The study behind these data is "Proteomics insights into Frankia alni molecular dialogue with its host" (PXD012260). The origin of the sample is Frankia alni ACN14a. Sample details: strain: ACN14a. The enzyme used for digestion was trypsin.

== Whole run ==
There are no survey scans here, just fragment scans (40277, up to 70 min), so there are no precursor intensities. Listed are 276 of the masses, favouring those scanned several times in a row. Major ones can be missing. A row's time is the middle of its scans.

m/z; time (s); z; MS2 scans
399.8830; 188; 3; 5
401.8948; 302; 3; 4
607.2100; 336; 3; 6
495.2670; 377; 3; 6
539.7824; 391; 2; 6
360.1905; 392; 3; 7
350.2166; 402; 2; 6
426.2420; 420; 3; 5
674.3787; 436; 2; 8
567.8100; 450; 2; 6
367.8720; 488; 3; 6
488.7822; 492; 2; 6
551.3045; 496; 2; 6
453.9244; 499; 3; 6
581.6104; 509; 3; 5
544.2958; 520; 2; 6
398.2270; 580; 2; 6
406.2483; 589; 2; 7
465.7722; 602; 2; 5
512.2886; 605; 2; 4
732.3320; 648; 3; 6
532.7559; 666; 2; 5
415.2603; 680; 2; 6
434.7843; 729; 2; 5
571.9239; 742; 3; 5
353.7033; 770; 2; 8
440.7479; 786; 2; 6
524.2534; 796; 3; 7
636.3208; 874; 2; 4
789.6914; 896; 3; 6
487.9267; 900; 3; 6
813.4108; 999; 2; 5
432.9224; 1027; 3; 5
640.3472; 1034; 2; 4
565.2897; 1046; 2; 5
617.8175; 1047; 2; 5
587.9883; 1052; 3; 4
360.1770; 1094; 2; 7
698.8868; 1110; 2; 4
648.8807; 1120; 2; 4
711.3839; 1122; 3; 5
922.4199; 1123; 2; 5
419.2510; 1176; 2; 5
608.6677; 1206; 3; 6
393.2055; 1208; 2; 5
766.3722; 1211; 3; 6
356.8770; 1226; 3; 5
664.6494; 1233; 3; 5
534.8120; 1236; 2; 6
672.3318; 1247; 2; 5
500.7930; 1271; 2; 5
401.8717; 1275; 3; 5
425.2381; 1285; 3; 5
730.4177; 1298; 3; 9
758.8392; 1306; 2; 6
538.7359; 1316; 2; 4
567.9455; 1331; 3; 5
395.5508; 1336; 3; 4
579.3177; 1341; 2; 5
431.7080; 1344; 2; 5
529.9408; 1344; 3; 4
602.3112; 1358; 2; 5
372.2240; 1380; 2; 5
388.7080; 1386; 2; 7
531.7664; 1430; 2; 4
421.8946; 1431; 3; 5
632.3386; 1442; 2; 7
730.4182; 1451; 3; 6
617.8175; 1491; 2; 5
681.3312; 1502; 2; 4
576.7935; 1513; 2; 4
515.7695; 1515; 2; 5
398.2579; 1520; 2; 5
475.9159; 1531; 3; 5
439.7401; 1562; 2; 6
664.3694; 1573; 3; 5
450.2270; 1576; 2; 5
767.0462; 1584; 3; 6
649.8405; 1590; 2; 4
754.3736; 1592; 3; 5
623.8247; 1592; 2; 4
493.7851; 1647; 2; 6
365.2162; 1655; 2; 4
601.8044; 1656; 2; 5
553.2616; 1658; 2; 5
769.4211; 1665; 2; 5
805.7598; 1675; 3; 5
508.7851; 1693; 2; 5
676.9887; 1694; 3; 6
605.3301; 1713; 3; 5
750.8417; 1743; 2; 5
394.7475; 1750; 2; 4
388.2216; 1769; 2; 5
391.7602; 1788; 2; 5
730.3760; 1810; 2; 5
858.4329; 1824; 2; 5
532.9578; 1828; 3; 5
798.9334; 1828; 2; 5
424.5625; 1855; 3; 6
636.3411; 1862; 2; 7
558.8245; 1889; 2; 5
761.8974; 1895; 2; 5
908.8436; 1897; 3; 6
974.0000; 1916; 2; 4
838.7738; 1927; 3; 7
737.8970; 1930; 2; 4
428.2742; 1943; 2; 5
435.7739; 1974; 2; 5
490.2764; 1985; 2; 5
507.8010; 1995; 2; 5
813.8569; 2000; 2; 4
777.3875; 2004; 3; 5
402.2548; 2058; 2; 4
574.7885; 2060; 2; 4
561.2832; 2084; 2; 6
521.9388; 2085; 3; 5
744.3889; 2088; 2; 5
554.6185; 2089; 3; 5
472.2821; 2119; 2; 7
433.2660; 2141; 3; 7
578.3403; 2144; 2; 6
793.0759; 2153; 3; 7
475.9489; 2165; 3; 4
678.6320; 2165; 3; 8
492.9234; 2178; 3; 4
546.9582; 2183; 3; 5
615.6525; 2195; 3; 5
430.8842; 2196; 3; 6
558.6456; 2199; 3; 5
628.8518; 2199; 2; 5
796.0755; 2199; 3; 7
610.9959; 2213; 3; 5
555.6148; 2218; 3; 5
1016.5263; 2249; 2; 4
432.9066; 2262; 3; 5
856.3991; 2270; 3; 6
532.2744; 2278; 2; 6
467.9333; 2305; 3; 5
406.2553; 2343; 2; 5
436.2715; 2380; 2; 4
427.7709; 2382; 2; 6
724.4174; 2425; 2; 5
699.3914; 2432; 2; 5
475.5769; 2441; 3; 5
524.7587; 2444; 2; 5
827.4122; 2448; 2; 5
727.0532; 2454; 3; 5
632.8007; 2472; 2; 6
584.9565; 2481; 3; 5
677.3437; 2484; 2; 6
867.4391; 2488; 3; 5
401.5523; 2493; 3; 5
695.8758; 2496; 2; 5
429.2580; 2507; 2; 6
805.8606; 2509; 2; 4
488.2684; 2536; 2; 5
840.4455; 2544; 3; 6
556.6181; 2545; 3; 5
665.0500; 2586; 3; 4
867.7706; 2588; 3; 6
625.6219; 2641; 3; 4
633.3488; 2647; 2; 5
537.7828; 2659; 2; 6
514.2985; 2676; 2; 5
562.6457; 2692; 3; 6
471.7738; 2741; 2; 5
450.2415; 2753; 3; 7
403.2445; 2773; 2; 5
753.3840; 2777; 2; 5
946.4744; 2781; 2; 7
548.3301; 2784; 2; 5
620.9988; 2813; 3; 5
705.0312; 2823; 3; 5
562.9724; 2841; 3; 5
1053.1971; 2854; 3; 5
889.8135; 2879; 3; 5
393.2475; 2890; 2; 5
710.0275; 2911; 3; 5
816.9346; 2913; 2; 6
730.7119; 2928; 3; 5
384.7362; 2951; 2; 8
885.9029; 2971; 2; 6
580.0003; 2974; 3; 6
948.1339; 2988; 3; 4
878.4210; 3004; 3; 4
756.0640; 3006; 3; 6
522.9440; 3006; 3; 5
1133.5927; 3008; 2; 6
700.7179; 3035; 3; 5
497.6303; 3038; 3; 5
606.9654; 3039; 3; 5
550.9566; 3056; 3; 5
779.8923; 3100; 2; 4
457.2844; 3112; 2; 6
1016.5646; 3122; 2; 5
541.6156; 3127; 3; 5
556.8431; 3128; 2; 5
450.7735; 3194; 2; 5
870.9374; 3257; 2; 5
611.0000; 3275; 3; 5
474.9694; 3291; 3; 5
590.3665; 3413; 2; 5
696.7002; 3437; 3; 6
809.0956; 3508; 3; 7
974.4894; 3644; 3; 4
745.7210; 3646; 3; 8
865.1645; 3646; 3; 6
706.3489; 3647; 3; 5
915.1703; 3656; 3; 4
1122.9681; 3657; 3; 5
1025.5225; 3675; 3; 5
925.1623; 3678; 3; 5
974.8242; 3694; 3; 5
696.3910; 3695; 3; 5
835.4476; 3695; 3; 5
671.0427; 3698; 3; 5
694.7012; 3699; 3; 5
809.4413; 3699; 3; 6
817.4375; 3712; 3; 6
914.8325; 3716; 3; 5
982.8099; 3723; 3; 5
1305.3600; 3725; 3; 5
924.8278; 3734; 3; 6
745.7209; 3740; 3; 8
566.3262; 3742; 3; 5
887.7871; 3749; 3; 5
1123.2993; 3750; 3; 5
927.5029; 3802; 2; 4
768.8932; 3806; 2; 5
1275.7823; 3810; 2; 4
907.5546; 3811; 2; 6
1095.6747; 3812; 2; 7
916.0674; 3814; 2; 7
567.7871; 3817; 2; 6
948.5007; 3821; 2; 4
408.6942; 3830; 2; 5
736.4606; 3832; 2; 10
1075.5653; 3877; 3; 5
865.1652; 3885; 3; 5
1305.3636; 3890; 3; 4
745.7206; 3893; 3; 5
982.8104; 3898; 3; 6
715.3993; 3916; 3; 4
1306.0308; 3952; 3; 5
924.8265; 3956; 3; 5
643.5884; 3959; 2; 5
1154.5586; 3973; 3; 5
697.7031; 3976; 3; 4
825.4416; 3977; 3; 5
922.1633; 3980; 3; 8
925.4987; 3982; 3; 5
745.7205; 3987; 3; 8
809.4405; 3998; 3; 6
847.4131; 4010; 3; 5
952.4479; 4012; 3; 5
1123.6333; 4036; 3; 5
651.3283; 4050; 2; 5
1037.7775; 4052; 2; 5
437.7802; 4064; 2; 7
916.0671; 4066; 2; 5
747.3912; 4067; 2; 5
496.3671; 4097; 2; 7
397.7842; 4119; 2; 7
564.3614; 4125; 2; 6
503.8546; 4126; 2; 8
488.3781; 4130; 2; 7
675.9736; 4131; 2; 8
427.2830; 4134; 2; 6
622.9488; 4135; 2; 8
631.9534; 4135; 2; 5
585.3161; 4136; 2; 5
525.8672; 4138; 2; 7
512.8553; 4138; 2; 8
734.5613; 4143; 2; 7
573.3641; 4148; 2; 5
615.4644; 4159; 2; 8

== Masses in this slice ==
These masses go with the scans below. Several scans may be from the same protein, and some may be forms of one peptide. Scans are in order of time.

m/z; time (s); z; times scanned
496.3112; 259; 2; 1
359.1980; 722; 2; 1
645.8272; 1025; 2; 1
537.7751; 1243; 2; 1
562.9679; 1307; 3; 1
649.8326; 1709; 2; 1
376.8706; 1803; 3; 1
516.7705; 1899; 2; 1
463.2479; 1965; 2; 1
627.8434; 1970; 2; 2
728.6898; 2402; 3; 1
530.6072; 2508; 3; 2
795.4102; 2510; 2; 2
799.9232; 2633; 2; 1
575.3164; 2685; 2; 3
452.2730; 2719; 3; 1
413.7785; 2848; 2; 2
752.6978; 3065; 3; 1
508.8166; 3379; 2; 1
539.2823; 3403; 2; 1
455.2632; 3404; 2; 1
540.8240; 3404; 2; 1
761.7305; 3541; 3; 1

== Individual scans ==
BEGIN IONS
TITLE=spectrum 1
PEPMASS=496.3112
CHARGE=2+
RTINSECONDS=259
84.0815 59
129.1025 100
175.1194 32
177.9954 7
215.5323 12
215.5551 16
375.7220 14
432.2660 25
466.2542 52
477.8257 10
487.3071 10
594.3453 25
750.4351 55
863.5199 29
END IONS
Peptide: KLGVKPGHR (99%)
From: DUF3052 domain-containing protein (FRAAL0173, Q0RU91)
Assignments: 84.0815 Imm-K-NH3; 750.4351 y7; 466.2542 y4; 175.1194 y1; 863.5199 y8; 432.2660 y8^2; 594.3453 y5; 375.7220 y7^2; 487.3071 prec-H2O^2

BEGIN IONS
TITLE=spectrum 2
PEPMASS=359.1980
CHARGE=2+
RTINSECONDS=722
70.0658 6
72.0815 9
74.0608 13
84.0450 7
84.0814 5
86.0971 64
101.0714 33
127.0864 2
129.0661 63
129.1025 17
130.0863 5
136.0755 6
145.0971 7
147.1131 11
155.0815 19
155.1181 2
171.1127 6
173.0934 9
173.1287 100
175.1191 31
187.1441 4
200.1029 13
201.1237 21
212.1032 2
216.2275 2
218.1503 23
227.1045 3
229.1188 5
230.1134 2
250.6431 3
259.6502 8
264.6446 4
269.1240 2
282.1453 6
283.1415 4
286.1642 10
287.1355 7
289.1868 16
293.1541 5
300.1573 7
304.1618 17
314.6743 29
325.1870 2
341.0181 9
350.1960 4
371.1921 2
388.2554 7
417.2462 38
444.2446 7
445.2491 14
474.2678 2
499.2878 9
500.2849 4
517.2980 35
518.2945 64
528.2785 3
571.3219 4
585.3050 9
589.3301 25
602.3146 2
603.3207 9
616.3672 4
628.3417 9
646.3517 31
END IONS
Peptide: AGATLER (99%)
From: N5-carboxyaminoimidazole ribonucleotide mutase (purE, Q0RB99)
Assignments: 86.0971 Imm-L/I; 518.2945 y4; 129.0661 b2; 417.2462 y3; 101.0714 a2; 175.1191 y1; 646.3517 y6; 314.6743 y6-H2O^2; 589.3301 y5; 155.0815 internal-AT-H2O; 304.1618 y2; 74.0608 Imm-T; 200.1029 b3; 286.1642 y5-H2O^2; 628.3417 y6-H2O; 173.0934 internal-AT; 259.6502 y4^2; 84.0450 Imm-E-H2O; 145.0971 internal-AT-CO; 287.1355 y2-NH3; 571.3219 y5-H2O; 350.1960 prec-H2O^2; 283.1415 b4-H2O; 500.2849 y4-H2O; 250.6431 y4-H2O^2; 212.1032 internal-GAT-H2O; 230.1134 internal-GAT

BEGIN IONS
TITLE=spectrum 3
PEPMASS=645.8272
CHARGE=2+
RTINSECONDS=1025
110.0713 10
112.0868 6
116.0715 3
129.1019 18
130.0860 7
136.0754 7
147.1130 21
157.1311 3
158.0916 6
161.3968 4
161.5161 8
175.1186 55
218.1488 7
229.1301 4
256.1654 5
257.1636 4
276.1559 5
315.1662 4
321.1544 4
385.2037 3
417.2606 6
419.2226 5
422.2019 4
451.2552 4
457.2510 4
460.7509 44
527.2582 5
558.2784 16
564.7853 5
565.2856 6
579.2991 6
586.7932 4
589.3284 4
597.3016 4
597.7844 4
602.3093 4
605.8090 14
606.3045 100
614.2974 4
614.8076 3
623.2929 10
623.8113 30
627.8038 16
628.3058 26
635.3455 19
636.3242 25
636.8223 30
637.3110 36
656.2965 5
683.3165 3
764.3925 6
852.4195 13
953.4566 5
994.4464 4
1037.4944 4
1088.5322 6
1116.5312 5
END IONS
Peptide: TGPDREPVTYR (99%)
From: Electron transfer oxidoreductase (FRAAL1031, Q0RRW9)
Assignments: 175.1186 y1; 460.7509 y7^2; 637.3110 prec-NH3^2; 636.8223 prec-H2O^2; 628.3058 a6; 635.3455 y5; 558.2784 y9-NH3^2; 852.4195 b8; 136.0754 Imm-Y; 158.0916 y1-NH3; 764.3925 y6; 112.0868 Imm-R-NH3; 1088.5322 a10; 527.2582 b5; 656.2965 b6; 1116.5312 b10; 321.1544 y2-NH3; 586.7932 y10-NH3^2; 422.2019 y3-NH3

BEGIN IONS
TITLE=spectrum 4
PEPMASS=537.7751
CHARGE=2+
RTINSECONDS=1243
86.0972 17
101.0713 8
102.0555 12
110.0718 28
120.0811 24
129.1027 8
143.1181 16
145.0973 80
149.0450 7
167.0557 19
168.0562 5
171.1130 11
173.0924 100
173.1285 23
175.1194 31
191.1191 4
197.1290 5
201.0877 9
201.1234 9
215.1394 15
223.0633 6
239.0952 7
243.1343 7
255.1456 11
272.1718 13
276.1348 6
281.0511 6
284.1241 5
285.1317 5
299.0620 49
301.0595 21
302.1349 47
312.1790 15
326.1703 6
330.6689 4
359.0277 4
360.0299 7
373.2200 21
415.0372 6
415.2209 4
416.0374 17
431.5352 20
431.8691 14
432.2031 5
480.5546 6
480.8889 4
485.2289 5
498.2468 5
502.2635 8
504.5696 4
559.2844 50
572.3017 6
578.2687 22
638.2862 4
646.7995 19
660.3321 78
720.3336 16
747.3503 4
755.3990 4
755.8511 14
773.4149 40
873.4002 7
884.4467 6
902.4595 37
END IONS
Peptide: TAELTGETPR (99%)
From: Type I restriction enzyme endonuclease subunit (FRAAL4994, Q0RFV5)
Assignments: 173.0924 b2; 145.0973 a2; 660.3321 y6; 559.2844 y5; 302.1349 b3; 773.4149 y7; 902.4595 y8; 175.1194 y1; 373.2200 y3; 86.0972 Imm-L/I; 215.1394 internal-LT; 272.1718 y2; 102.0555 Imm-E; 255.1456 y2-NH3; 201.0877 internal-AE; 502.2635 y4; 243.1343 internal-EL; 884.4467 y8-H2O; 197.1290 internal-LT-H2O; 284.1241 b3-H2O; 330.6689 y6^2; 755.3990 y7-H2O; 415.2209 b4

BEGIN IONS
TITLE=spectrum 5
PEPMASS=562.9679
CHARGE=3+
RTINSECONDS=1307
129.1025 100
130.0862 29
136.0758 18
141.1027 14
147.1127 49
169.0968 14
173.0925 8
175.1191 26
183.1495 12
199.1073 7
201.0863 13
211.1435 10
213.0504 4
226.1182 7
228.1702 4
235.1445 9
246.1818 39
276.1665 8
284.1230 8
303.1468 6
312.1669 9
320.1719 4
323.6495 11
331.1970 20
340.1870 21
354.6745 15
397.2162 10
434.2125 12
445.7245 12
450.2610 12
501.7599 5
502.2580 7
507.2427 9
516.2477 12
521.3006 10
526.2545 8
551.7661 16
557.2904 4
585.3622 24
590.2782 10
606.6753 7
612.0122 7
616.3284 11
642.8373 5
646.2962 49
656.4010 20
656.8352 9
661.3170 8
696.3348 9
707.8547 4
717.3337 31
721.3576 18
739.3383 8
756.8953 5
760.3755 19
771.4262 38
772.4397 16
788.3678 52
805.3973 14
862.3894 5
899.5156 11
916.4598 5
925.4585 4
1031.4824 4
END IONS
Peptide: YRNPDAAKDAPLEVK (99%)
From: Type I restriction enzyme endonuclease subunit (FRAAL4994, Q0RFV5)
Assignments: 129.1025 y1-H2O; 788.3678 b7; 646.2962 b5; 147.1127 y1; 246.1818 y2; 771.4262 y7; 717.3337 b6; 130.0862 y1-NH3; 585.3622 y5; 340.1870 internal-PLE; 656.4010 y6; 760.3755 a7; 136.0758 Imm-Y; 721.3576 b13^2; 551.7661 b10^2; 141.1027 internal-AP-CO; 169.0968 internal-AP; 516.2477 b9^2; 450.2610 y8^2; 434.2125 b3; 183.1495 internal-PL-CO; 323.6495 b5^2; 899.5156 y8; 211.1435 internal-PL; 521.3006 y10^2; 507.2427 b9-H2O^2; 656.8352 b12^2; 284.1230 internal-PDA; 303.1468 b2-NH3; 916.4598 b8; 320.1719 b2; 1031.4824 b9; 557.2904 prec-NH3^3; 228.1702 y2-H2O

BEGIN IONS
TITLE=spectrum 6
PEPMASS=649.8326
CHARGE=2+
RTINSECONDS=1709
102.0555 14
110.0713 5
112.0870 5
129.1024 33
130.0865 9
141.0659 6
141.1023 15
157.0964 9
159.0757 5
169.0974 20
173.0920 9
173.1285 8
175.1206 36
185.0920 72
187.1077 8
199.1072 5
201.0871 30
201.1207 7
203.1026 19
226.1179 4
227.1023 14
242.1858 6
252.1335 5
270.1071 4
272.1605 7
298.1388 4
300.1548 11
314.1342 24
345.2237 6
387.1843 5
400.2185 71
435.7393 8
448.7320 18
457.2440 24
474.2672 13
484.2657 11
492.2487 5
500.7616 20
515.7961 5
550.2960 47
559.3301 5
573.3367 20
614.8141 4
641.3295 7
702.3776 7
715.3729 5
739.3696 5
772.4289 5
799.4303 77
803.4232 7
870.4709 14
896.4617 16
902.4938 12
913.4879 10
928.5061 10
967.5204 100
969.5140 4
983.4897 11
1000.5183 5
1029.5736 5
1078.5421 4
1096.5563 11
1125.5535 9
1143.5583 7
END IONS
Peptide: TTEPAPEVEVAR (99%)
From: Type I restriction enzyme endonuclease subunit (FRAAL4994, Q0RFV5)
Assignments: 967.5204 y9; 799.4303 y7; 185.0920 b2-H2O; 400.2185 y7^2; 175.1206 y1; 314.1342 b3-H2O; 457.2440 y4-NH3; 169.0974 internal-PA; 573.3367 y5; 203.1026 b2; 141.1023 internal-PA-CO; 102.0555 Imm-E; 227.1023 internal-EP; 870.4709 y8; 474.2672 y4; 484.2657 y9^2; 300.1548 internal-EVA; 1096.5563 y10; 435.7393 y8^2; 702.3776 y6; 345.2237 y3; 199.1072 internal-EP-CO; 112.0870 Imm-R-NH3; 298.1388 internal-EPA; 1078.5421 y10-H2O

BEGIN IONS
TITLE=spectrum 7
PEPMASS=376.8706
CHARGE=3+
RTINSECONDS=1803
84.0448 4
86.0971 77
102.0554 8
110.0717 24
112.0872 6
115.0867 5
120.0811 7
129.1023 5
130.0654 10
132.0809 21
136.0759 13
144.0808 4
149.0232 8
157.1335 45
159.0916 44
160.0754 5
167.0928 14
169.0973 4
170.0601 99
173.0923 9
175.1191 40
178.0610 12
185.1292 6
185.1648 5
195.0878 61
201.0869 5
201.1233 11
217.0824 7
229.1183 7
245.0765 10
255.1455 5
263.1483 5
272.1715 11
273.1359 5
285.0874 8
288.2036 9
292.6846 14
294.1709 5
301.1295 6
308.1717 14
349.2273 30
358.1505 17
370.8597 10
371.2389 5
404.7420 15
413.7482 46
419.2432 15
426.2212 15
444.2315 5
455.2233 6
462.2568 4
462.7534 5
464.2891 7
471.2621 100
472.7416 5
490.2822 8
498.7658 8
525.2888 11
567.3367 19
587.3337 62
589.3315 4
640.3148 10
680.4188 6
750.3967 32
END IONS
Peptide: ALGHYPAMIR (99%)
From: Electron transfer oxidoreductase (FRAAL1031, Q0RRW9)
Assignments: 86.0971 Imm-L/I; 587.3337 y5; 157.1335 a2; 175.1191 y1; 750.3967 y6; 110.0717 Imm-H; 358.1505 internal-GHY; 419.2432 y3; 308.1717 internal-LGH; 136.0759 Imm-Y; 288.2036 y2; 490.2822 y4; 112.0872 Imm-R-NH3; 185.1292 b2; 472.7416 y8^2; 444.2315 y7^2; 294.1709 y5^2

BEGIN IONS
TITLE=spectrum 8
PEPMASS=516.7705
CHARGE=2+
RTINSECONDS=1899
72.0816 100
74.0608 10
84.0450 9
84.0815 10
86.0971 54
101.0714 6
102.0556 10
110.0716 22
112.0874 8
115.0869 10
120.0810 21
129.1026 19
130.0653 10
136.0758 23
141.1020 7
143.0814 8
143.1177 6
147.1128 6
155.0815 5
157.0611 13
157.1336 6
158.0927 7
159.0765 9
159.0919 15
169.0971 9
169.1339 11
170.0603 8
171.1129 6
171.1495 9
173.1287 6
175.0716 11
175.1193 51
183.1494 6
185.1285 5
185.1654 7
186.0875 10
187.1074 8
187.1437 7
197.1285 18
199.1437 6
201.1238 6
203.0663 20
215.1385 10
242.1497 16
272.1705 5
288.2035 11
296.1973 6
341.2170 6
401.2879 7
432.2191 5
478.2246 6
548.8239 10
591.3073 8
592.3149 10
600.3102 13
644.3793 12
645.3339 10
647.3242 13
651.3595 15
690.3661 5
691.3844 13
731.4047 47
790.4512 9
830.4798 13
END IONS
Peptide: SDVSENLIR (99%)
From: DUF3052 domain-containing protein (FRAAL0173, Q0RU91)
Assignments: 72.0816 Imm-V; 86.0971 Imm-L/I; 175.1193 y1; 731.4047 y6; 203.0663 b2; 830.4798 y7; 644.3793 y5; 175.0716 a2; 288.2035 y2; 102.0556 Imm-E; 84.0450 Imm-E-H2O; 112.0874 Imm-R-NH3; 158.0927 y1-NH3; 401.2879 y3; 341.2170 internal-NLI

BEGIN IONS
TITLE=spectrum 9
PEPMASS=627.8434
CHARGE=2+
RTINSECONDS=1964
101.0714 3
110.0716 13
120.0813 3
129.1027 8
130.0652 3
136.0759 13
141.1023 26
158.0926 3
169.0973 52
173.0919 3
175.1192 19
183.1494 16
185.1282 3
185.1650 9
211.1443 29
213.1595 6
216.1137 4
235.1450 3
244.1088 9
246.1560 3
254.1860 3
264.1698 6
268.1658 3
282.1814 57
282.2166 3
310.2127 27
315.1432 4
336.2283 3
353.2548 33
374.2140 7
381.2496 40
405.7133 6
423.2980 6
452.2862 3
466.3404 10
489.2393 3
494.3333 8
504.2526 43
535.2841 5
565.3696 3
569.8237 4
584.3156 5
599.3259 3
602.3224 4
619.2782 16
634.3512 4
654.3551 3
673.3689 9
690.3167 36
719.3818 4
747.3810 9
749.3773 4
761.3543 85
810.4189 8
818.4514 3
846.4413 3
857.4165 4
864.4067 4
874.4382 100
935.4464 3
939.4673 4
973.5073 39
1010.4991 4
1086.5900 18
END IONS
Peptide: APLVIAADGNSAR (99%)
From: Electron transfer oxidoreductase (FRAAL1031, Q0RRW9)
Assignments: 874.4382 y9; 761.3543 y8; 282.1814 b3; 169.0973 b2; 504.2526 y5; 381.2496 b4; 973.5073 y10; 690.3167 y7; 353.2548 a4; 211.1443 internal-PL; 310.2127 internal-PLV; 141.1023 a2; 175.1192 y1; 1086.5900 y11; 619.2782 y6; 183.1494 internal-PL-CO; 466.3404 a5; 185.1650 internal-LV-CO; 494.3333 b5; 264.1698 b3-H2O; 213.1595 internal-LV; 423.2980 internal-PLVI; 535.2841 y11-NH3^2; 857.4165 y9-NH3; 254.1860 a3; 246.1560 y2; 158.0926 y1-NH3; 565.3696 b6; 185.1282 internal-IA
Apparently also in the isolation window: GWAEHALDAAGR [z=2] - 244.1088 b2; 315.1432 b3; 374.2140 y4; 489.2393 y5; 602.3224 y6; 810.4189 y8; 939.4673 y9; 1010.4991 y10

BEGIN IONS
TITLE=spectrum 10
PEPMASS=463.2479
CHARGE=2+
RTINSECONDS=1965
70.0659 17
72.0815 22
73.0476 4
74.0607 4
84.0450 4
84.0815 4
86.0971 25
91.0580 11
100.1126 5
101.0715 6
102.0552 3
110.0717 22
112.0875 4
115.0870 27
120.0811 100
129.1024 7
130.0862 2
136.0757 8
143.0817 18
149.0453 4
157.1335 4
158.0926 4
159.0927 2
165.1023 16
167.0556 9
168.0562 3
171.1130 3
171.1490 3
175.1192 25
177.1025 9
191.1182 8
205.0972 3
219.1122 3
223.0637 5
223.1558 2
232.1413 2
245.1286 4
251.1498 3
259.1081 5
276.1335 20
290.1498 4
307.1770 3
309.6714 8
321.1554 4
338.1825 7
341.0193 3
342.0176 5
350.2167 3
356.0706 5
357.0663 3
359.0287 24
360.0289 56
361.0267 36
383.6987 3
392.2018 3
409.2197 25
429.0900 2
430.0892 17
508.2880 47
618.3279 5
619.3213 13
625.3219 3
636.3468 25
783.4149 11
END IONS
Peptide: AAFQVAYR (99%)
From: Type I restriction enzyme endonuclease subunit (FRAAL4994, Q0RFV5)
Assignments: 120.0811 Imm-F; 508.2880 y4; 115.0870 a2; 636.3468 y5; 409.2197 y3; 175.1192 y1; 72.0815 Imm-V; 276.1335 internal-FQ; 143.0817 b2; 619.3213 y5-NH3; 783.4149 y6; 136.0757 Imm-Y; 191.1182 internal-AF-CO; 338.1825 y2; 101.0715 Imm-Q; 321.1554 y2-NH3; 290.1498 b3; 112.0875 Imm-R-NH3; 158.0926 y1-NH3; 84.0450 Imm-Q-NH3; 171.1130 internal-VA; 383.6987 y6-NH3^2; 219.1122 internal-AF

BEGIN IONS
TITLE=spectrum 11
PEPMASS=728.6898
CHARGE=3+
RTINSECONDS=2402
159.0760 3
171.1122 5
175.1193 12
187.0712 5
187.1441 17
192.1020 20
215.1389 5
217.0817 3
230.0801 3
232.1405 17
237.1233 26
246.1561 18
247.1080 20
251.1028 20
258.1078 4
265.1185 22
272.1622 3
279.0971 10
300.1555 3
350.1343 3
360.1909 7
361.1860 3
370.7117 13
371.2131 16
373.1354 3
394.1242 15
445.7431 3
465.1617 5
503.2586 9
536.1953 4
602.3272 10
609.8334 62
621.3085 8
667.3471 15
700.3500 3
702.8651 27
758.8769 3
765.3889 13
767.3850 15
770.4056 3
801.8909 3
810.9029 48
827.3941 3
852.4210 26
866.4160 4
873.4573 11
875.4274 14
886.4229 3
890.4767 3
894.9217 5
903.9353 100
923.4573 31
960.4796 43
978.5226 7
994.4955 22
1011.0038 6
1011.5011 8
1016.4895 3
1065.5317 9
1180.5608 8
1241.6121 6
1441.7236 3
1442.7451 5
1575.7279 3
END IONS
Peptide: YTIGESEADGATVPIRYEGR (99%)
From: Type I restriction enzyme endonuclease subunit (FRAAL4994, Q0RFV5)
Assignments: 903.9353 y17^2; 609.8334 y11^2; 810.9029 y15^2; 960.4796 y18^2; 702.8651 y13^2; 237.1233 a2; 265.1185 b2; 247.1080 b2-H2O; 187.1441 internal-TI-CO; 232.1405 y2; 767.3850 y14^2; 667.3471 y12^2; 875.4274 y16^2; 175.1193 y1; 873.4573 y7-NH3; 1011.5011 y19^2 M+1; 360.1909 b3-H2O; 1011.0038 y19^2; 894.9217 y17-H2O^2; 215.1389 internal-TI; 171.1122 internal-IG; 187.0712 internal-GE; 866.4160 y16-H2O^2; 300.1555 internal-IGE; 445.7431 y7^2; 890.4767 y7; 159.0760 internal-GE-CO; 217.0817 internal-ES; 361.1860 y3; 350.1343 internal-YEG; 801.8909 y15-H2O^2; 272.1622 internal-TIG; 373.1354 internal-EADG; 758.8769 y14-NH3^2

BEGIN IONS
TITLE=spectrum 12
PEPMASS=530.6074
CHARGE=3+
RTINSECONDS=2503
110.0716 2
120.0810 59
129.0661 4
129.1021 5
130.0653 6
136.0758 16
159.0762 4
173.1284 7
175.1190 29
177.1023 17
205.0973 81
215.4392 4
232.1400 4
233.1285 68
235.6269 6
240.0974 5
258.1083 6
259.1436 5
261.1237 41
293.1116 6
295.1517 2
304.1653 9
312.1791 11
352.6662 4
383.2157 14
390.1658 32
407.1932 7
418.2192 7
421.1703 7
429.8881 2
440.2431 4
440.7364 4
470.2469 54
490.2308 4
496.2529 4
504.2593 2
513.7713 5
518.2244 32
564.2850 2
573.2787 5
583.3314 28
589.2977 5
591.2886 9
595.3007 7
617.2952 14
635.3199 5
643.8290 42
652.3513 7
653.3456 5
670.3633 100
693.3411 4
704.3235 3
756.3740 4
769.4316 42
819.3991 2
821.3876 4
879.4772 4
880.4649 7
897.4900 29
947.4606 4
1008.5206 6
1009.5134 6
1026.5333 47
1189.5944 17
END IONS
Peptide: FGVPYEQVSLSAHR (99%)
From: N5-carboxyaminoimidazole ribonucleotide mutase (purE, Q0RB99)
Assignments: 670.3633 y6; 205.0973 b2; 233.1285 internal-PY-CO; 120.0810 Imm-F; 470.2469 y4; 1026.5333 y9; 643.8290 y11^2; 769.4316 y7; 261.1237 internal-PY; 390.1658 internal-PYE; 518.2244 internal-PYEQ; 897.4900 y8; 175.1190 y1; 583.3314 y5; 1189.5944 y10; 177.1023 a2; 136.0758 Imm-Y; 383.2157 y3; 617.2952 internal-PYEQV; 312.1791 y2; 304.1653 b3; 421.1703 internal-YEQ; 595.3007 y10^2; 652.3513 y6-H2O; 880.4649 y8-NH3; 235.6269 y4^2; 1009.5134 y9-NH3; 258.1083 internal-EQ; 1008.5206 y9-H2O; 293.1116 internal-YE; 513.7713 y9^2; 240.0974 internal-EQ-H2O; 635.3199 y11-NH3^2; 159.0762 internal-SA; 440.7364 y8-NH3^2; 440.2431 y8-H2O^2; 821.3876 b7; 879.4772 y8-H2O; 704.3235 internal-PYEQVS; 295.1517 y2-NH3; 110.0716 Imm-H; 564.2850 b5

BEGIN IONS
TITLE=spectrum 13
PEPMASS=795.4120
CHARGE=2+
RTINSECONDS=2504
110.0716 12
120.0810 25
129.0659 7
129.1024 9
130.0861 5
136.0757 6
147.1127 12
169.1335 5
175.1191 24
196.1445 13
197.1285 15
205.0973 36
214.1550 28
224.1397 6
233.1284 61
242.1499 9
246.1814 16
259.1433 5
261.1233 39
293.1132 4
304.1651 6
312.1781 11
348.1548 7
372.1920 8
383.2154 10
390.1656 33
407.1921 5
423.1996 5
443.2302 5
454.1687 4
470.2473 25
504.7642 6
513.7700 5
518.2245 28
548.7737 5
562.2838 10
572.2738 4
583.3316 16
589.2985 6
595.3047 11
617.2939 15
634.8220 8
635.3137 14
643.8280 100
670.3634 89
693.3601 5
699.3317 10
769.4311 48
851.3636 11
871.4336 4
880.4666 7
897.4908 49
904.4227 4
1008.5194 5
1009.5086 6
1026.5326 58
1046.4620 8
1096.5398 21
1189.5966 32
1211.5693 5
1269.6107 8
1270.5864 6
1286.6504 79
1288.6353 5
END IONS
Same neutral mass as scan 12, at another charge and at about the same time. Shared peaks include that scan's y6, y7, y8, y9, y9^2, y10, y10^2 and y11^2.
Peptide: FGVPYEQVSLSAHR (90%)
From: N5-carboxyaminoimidazole ribonucleotide mutase (purE, Q0RB99)
Assignments: 643.8280 y11^2; 670.3634 y6; 1286.6504 y11; 233.1284 internal-PY-CO; 1026.5326 y9; 897.4908 y8; 769.4311 y7; 261.1233 internal-PY; 205.0973 b2; 390.1656 internal-PYE; 1189.5966 y10; 518.2245 internal-PYEQ; 120.0810 Imm-F; 470.2473 y4; 175.1191 y1; 583.3316 y5; 617.2939 internal-PYEQV; 197.1285 internal-VP; 635.3137 y11-NH3^2; 110.0716 Imm-H; 595.3047 y10^2; 312.1781 y2; 383.2154 y3; 634.8220 y11-H2O^2; 880.4666 y8-NH3; 136.0757 Imm-Y; 304.1651 b3; 1009.5086 y9-NH3; 504.7642 y9-H2O^2; 169.1335 internal-VP-CO; 513.7700 y9^2; 693.3601 y12^2; 1008.5194 y9-H2O; 293.1132 internal-YE
Apparently also in the isolation window: QIFAEFEGHLDPQTAHGSGDVK [z=3] - 147.1127 y1; 242.1499 b2; 246.1814 y2; 562.2838 y6; 589.2985 b5; 1096.5398 y11; 1211.5693 y12

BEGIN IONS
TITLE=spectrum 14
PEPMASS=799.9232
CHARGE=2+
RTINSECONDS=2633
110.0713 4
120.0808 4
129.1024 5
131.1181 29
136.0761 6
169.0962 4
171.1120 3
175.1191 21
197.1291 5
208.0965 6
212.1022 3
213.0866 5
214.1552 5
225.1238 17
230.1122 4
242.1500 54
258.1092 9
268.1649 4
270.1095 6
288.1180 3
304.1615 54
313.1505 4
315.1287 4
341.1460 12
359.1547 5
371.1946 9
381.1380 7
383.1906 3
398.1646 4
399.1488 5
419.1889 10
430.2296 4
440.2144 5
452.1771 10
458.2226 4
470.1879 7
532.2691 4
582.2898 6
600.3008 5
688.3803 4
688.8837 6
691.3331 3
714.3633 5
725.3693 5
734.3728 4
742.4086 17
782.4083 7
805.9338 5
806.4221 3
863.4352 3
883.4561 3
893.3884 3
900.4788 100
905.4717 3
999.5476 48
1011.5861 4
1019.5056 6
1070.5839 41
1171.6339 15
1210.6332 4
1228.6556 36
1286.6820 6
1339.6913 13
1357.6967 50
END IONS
Peptide: LQEGTAVTGPLLDER (99%)
From: Electron transfer oxidoreductase (FRAAL1031, Q0RRW9)
Assignments: 900.4788 y8; 242.1500 b2; 304.1615 y2; 1357.6967 y13; 999.5476 y9; 1070.5839 y10; 1228.6556 y12; 175.1191 y1; 742.4086 y6; 225.1238 b2-NH3; 1171.6339 y11; 1339.6913 y13-H2O; 419.1889 y3; 258.1092 internal-QE; 371.1946 b3; 782.4083 b8-H2O; 582.2898 b6-H2O; 270.1095 internal-EGT-H2O; 359.1547 internal-EGTA; 214.1552 a2; 600.3008 b6; 532.2691 y4; 734.3728 y14-H2O^2; 315.1287 internal-QEG; 1210.6332 y12-H2O; 268.1649 internal-GPL; 230.1122 internal-GTA; 883.4561 y8-NH3; 212.1022 internal-GTA-H2O; 288.1180 internal-EGT; 171.1120 internal-AV

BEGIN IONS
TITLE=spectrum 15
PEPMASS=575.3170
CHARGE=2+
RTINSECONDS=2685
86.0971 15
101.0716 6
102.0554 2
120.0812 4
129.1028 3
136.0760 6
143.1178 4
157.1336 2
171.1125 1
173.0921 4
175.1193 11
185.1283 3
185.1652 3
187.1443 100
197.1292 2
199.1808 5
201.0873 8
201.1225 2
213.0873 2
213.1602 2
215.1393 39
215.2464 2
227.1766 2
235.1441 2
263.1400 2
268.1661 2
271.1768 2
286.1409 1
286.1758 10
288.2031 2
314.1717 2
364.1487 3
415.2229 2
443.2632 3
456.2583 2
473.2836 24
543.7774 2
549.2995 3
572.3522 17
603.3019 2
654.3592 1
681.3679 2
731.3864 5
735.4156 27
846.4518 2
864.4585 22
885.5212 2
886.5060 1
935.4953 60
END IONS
Peptide: TLAEYVGQLR (99%)
From: N5-carboxyaminoimidazole ribonucleotide mutase (purE, Q0RB99)
Assignments: 187.1443 a2; 935.4953 y8; 215.1393 b2; 735.4156 y6; 473.2836 y4; 864.4585 y7; 572.3522 y5; 86.0971 Imm-L/I; 175.1193 y1; 286.1758 b3; 201.0873 internal-AE; 101.0716 Imm-Q; 136.0760 Imm-Y; 173.0921 internal-AE-CO; 364.1487 internal-AEY; 185.1283 internal-LA; 415.2229 b4; 235.1441 internal-YV-CO; 288.2031 y2; 157.1336 internal-LA-CO; 456.2583 y4-NH3; 846.4518 y7-H2O; 197.1292 b2-H2O; 102.0554 Imm-E; 271.1768 y2-NH3; 268.1661 b3-H2O; 263.1400 internal-YV; 314.1717 internal-LAE

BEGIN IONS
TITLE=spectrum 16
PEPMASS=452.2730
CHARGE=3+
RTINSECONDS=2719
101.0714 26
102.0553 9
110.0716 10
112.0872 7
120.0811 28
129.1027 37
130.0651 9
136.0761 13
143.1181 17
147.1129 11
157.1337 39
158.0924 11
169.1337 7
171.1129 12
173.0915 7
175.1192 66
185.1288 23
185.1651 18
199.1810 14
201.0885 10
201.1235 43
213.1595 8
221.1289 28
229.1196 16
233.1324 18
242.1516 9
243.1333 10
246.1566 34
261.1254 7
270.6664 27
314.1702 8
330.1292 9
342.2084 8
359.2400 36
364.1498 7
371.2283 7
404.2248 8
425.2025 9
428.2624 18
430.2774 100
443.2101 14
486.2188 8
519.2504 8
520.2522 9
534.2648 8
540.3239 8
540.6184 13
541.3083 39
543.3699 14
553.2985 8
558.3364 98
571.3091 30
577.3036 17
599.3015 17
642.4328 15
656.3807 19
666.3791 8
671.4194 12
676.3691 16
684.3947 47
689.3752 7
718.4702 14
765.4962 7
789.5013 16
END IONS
Peptide: IKEAELLQAIAR (98%)
From: Type I restriction enzyme endonuclease subunit (FRAAL4994, Q0RFV5)
Assignments: 430.2774 y4; 558.3364 y5; 175.1192 y1; 684.3947 b6; 157.1337 internal-AI-CO; 541.3083 y5-NH3; 359.2400 y3; 246.1566 y2; 571.3091 b5; 101.0714 Imm-Q; 185.1288 internal-AI; 671.4194 y6; 158.0924 y1-NH3; 201.0885 internal-EA; 243.1333 internal-EL; 242.1516 internal-LQ; 330.1292 internal-EAE; 102.0553 Imm-E; 666.3791 b6-H2O; 314.1702 internal-AEL; 553.2985 b5-H2O; 173.0915 internal-EA-CO; 112.0872 Imm-R-NH3; 371.2283 b3

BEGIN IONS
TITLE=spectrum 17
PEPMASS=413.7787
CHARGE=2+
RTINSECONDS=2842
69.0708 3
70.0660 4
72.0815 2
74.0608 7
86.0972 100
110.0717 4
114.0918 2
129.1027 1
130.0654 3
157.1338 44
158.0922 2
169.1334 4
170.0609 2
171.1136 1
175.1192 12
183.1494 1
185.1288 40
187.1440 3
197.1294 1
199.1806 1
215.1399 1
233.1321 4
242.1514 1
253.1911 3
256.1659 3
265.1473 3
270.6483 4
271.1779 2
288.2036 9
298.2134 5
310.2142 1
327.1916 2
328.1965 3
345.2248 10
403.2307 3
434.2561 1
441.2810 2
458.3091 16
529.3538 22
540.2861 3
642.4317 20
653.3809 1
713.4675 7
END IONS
Peptide: IALALGIR (99%)
From: Electron transfer oxidoreductase (FRAAL1031, Q0RRW9)
Assignments: 86.0972 Imm-L/I; 157.1338 a2; 185.1288 b2; 642.4317 y6; 458.3091 y4; 175.1192 y1; 345.2248 y3; 288.2036 y2; 713.4675 y7; 298.2134 b3; 256.1659 internal-ALA; 328.1965 y3-NH3; 441.2810 y4-NH3; 158.0922 y1-NH3; 271.1779 y2-NH3; 171.1136 internal-LG; 242.1514 internal-ALG

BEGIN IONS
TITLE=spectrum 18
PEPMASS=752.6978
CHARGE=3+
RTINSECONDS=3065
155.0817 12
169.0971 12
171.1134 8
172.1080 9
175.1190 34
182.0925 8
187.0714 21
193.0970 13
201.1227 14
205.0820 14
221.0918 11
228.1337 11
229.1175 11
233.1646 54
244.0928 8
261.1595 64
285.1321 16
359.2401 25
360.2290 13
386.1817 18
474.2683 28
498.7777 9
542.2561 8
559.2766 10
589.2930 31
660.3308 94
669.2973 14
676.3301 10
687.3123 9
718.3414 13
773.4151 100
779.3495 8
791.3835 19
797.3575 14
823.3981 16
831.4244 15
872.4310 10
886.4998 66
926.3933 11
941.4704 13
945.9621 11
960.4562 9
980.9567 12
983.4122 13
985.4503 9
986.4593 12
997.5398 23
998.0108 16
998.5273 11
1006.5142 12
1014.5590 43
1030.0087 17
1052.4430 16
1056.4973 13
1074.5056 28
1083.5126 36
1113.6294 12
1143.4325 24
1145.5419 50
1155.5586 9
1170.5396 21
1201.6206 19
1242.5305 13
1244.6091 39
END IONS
Peptide: FHTPADQEGC(cam)VQLLADDALR (99%)
From: Type I restriction enzyme endonuclease subunit (FRAAL4994, Q0RFV5)
Assignments: 773.4151 y7; 660.3308 y6; 886.4998 y8; 1014.5590 y9; 175.1190 y1; 589.2930 y5; 474.2683 y4; 359.2401 y3; 997.5398 y9-NH3; 187.0714 internal-AD; 386.1817 b3; 285.1321 b2; 669.2973 b6; 797.3575 b7; 1242.5305 b11; 983.4122 b9; 1113.6294 y10; 169.0971 internal-PA; 926.3933 b8; 228.1337 internal-VQ; 498.7777 y9-H2O^2; 244.0928 internal-DQ; 779.3495 b7-H2O
Apparently also in the isolation window: GYISPYFVTDADR [z=2] - 221.0918 b2; 676.3301 y6; 823.3981 y7; 986.4593 y8; 1083.5126 y9; 1170.5396 y10

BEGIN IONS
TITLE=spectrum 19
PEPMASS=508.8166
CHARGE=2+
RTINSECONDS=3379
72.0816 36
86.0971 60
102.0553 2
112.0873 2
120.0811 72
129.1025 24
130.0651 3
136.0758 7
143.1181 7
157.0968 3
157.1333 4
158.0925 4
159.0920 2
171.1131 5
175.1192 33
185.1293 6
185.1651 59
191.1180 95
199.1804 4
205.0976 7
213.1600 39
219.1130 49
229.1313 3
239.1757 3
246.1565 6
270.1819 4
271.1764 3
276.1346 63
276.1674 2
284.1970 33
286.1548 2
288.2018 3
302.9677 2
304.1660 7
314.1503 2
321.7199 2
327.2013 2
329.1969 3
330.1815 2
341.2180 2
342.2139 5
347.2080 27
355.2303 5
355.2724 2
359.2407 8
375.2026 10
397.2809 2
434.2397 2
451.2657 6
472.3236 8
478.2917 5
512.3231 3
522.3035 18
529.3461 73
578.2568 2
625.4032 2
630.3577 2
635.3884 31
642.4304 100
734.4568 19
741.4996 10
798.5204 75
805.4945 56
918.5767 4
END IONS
Peptide: AFGVIGLLAR (99%)
From: Type I restriction enzyme endonuclease subunit (FRAAL4994, Q0RFV5)
Assignments: 642.4304 y6; 191.1180 a2; 798.5204 y8; 529.3461 y5; 120.0811 Imm-F; 276.1346 b3; 86.0971 Imm-L/I; 185.1651 internal-VI-CO; 219.1130 b2; 213.1600 internal-VI; 72.0816 Imm-V; 175.1192 y1; 284.1970 internal-IGL; 347.2080 a4; 129.1025 internal-GV-CO; 375.2026 b4; 741.4996 y7; 472.3236 y4; 359.2407 y3; 205.0976 internal-FG; 143.1181 internal-IG-CO; 304.1660 internal-FGV; 185.1293 internal-LA; 246.1565 y2; 171.1131 internal-IG; 342.2139 y3-NH3; 157.1333 internal-LA-CO; 158.0925 y1-NH3; 270.1819 internal-GVI; 229.1313 y2-NH3; 512.3231 y5-NH3; 157.0968 internal-GV; 397.2809 internal-IGLL; 625.4032 y6-NH3; 112.0873 Imm-R-NH3; 327.2013 internal-GVIG; 321.7199 y6^2

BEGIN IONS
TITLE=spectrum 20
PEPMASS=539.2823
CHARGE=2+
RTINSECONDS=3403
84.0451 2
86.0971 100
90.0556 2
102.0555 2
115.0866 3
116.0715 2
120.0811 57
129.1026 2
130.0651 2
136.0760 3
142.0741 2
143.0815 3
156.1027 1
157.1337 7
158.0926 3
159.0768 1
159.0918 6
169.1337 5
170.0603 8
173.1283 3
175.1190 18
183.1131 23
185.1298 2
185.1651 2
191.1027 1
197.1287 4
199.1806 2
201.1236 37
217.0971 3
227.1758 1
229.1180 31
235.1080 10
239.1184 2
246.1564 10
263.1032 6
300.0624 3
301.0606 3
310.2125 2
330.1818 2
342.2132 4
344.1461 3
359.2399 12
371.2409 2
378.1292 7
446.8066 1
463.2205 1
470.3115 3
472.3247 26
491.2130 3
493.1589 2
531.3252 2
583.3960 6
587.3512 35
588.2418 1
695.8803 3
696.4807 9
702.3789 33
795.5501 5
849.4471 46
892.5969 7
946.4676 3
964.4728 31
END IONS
Peptide: LDFDDLLAR (99%)
From: Electron transfer oxidoreductase (FRAAL1031, Q0RRW9)
Assignments: 86.0971 Imm-L/I; 120.0811 Imm-F; 849.4471 y7; 201.1236 a2; 587.3512 y5; 702.3789 y6; 229.1180 b2; 964.4728 y8; 472.3247 y4; 175.1190 y1; 359.2399 y3; 235.1080 internal-DF-CO; 246.1564 y2; 378.1292 internal-DFD; 157.1337 internal-LA-CO; 263.1032 internal-DF; 342.2132 y3-NH3; 491.2130 b4; 946.4676 y8-H2O; 344.1461 internal-DDL; 158.0926 y1-NH3; 185.1298 internal-LA; 493.1589 internal-DFDD; 199.1806 internal-LL-CO; 463.2205 a4; 227.1758 internal-LL

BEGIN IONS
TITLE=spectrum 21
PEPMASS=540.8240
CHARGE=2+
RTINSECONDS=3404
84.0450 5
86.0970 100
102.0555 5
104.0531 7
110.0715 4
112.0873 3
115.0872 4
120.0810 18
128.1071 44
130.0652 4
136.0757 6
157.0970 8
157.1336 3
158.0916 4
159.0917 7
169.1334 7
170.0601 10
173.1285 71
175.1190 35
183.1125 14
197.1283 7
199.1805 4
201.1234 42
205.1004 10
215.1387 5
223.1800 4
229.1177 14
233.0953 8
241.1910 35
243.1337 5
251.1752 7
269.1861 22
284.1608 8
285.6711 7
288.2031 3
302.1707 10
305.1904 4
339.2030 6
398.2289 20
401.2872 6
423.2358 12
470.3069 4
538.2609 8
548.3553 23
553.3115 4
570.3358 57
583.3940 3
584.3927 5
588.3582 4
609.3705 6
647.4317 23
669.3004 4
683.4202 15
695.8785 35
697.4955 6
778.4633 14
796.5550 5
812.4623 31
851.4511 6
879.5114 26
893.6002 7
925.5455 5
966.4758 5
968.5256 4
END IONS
Peptide: SLTMVFLIR picked at isotope +1 (90%)
From: Type I restriction enzyme endonuclease subunit (FRAAL4994, Q0RFV5)
Assignments: 86.0970 Imm-L/I; 173.1285 a2; 201.1234 b2; 175.1190 y1; 879.5114 y7; 548.3553 y4; 120.0810 Imm-F; 778.4633 y6; 183.1125 b2-H2O; 205.1004 internal-TM-CO; 302.1707 b3; 284.1608 b3-H2O; 233.0953 internal-TM; 104.0531 Imm-M; 197.1283 internal-LT-H2O; 401.2872 y3; 215.1387 internal-LT; 158.0916 y1-NH3; 288.2031 y2; 112.0873 Imm-R-NH3

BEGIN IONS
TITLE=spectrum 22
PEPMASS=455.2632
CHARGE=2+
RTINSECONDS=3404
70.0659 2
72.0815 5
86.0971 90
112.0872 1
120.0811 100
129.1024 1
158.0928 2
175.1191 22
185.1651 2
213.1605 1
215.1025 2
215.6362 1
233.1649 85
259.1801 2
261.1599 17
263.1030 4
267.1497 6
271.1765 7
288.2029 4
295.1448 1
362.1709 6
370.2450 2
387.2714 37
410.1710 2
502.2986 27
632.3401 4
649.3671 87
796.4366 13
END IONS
Peptide: LFFDVLR (99%)
From: Type I restriction enzyme endonuclease subunit (FRAAL4994, Q0RFV5)
Assignments: 120.0811 Imm-F; 86.0971 Imm-L/I; 649.3671 y5; 233.1649 a2; 387.2714 y3; 502.2986 y4; 175.1191 y1; 261.1599 b2; 796.4366 y6; 271.1765 y2-NH3; 362.1709 internal-FDV; 267.1497 internal-FF-CO; 72.0815 Imm-V; 288.2029 y2; 263.1030 internal-FD; 632.3401 y5-NH3; 410.1710 internal-FFD; 158.0928 y1-NH3; 370.2450 y3-NH3; 215.1025 internal-DV; 185.1651 internal-VL-CO; 295.1448 internal-FF; 213.1605 internal-VL; 112.0872 Imm-R-NH3

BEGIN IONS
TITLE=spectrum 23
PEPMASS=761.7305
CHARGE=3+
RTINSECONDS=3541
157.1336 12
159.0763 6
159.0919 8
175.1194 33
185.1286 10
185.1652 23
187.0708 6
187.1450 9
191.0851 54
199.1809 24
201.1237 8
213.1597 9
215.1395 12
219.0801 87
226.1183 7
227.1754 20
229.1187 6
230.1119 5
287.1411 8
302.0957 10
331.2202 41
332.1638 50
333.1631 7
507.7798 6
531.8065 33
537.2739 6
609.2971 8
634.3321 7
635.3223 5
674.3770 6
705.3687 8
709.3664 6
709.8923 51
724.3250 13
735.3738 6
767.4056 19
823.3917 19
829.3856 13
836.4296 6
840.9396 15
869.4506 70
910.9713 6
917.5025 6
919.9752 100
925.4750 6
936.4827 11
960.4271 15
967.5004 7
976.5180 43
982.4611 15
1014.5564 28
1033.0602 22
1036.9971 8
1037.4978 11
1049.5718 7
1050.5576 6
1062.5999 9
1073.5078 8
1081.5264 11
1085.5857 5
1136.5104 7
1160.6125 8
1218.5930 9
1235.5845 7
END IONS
Peptide: SMLLTGFDAAVDQVIYLDRR (99%)
From: Type I restriction enzyme endonuclease subunit (FRAAL4994, Q0RFV5)
Assignments: 919.9752 y16^2; 219.0801 b2; 869.4506 y15^2; 191.0851 a2; 709.8923 y12^2; 332.1638 b3; 976.5180 y17^2; 331.2202 y2; 175.1194 y1; 531.8065 y8^2; 199.1809 internal-LL-CO; 185.1652 internal-VI-CO; 1033.0602 y18^2; 227.1754 internal-LL; 767.4056 y13^2; 840.9396 y14^2; 215.1395 internal-LT; 187.1450 internal-LT-CO; 213.1597 internal-VI; 1062.5999 y8; 1160.6125 y9-NH3; 201.1237 internal-LD-CO; 705.3687 y5-NH3; 159.0763 internal-TG; 674.3770 y11^2; 187.0708 internal-DA; 229.1187 internal-LD; 910.9713 y16-H2O^2
Apparently also in the isolation window: DKDYIVTDGEVLIVDEFTGR [z=3] - 609.2971 y5; 724.3250 y6; 823.3917 y7; 936.4827 y8; 1136.5104 b10; 1235.5845 b11

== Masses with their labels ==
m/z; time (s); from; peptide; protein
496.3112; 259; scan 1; KLGVKPGHR; DUF3052 domain-containing protein (Q0RU91)
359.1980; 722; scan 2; AGATLER; purE
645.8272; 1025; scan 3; TGPDREPVTYR; Electron transfer oxidoreductase (Q0RRW9)
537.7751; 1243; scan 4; TAELTGETPR; Type I restriction enzyme endonuclease subunit (Q0RFV5)
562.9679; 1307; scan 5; YRNPDAAKDAPLEVK; Type I restriction enzyme endonuclease subunit (Q0RFV5)
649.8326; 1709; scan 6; TTEPAPEVEVAR; Type I restriction enzyme endonuclease subunit (Q0RFV5)
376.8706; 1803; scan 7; ALGHYPAMIR; Electron transfer oxidoreductase (Q0RRW9)
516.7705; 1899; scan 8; SDVSENLIR; DUF3052 domain-containing protein (Q0RU91)
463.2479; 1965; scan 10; AAFQVAYR; Type I restriction enzyme endonuclease subunit (Q0RFV5)
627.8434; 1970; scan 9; APLVIAADGNSAR; Electron transfer oxidoreductase (Q0RRW9)
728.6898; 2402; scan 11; YTIGESEADGATVPIRYEGR; Type I restriction enzyme endonuclease subunit (Q0RFV5)
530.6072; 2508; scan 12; FGVPYEQVSLSAHR; purE
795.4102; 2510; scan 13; FGVPYEQVSLSAHR; purE
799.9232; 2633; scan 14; LQEGTAVTGPLLDER; Electron transfer oxidoreductase (Q0RRW9)
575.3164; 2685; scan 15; TLAEYVGQLR; purE
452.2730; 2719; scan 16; IKEAELLQAIAR; Type I restriction enzyme endonuclease subunit (Q0RFV5)
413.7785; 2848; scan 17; IALALGIR; Electron transfer oxidoreductase (Q0RRW9)
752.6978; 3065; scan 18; FHTPADQEGC(cam)VQLLADDALR; Type I restriction enzyme endonuclease subunit (Q0RFV5)
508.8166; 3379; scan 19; AFGVIGLLAR; Type I restriction enzyme endonuclease subunit (Q0RFV5)
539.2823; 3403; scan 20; LDFDDLLAR; Electron transfer oxidoreductase (Q0RRW9)
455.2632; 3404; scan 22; LFFDVLR; Type I restriction enzyme endonuclease subunit (Q0RFV5)
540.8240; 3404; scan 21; SLTMVFLIR picked at isotope +1; Type I restriction enzyme endonuclease subunit (Q0RFV5)
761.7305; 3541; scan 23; SMLLTGFDAAVDQVIYLDRR; Type I restriction enzyme endonuclease subunit (Q0RFV5)

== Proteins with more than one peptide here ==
- Scans 1 and 8: 2 peptides of DUF3052 domain-containing protein (FRAAL0173, Q0RU91). These scans cover residues 19-27 and 119-127 of its 159 residues.
- Scans 2, 12, 13 and 15: 3 peptides of N5-carboxyaminoimidazole ribonucleotide mutase (purE, Q0RB99). These scans cover residues 17-37 and 41-50 of its 162 residues.
- Scans 3, 7, 9, 14, 17 and 20: 6 peptides of Electron transfer oxidoreductase (FRAAL1031, Q0RRW9). These scans cover residues 118-126, 135-149, 160-191 and 357-366 of its 436 residues.
- Scans 4, 5, 6, 10, 11, 16, 18, 19, 21, 22 and 23: 11 peptides of Type I restriction enzyme endonuclease subunit (FRAAL4994, Q0RFV5). These scans cover residues 245-256, 345-353, 382-391, 418-432, 498-517, 718-749, 817-844, 868-877 and 1016-1022 of its 1121 residues.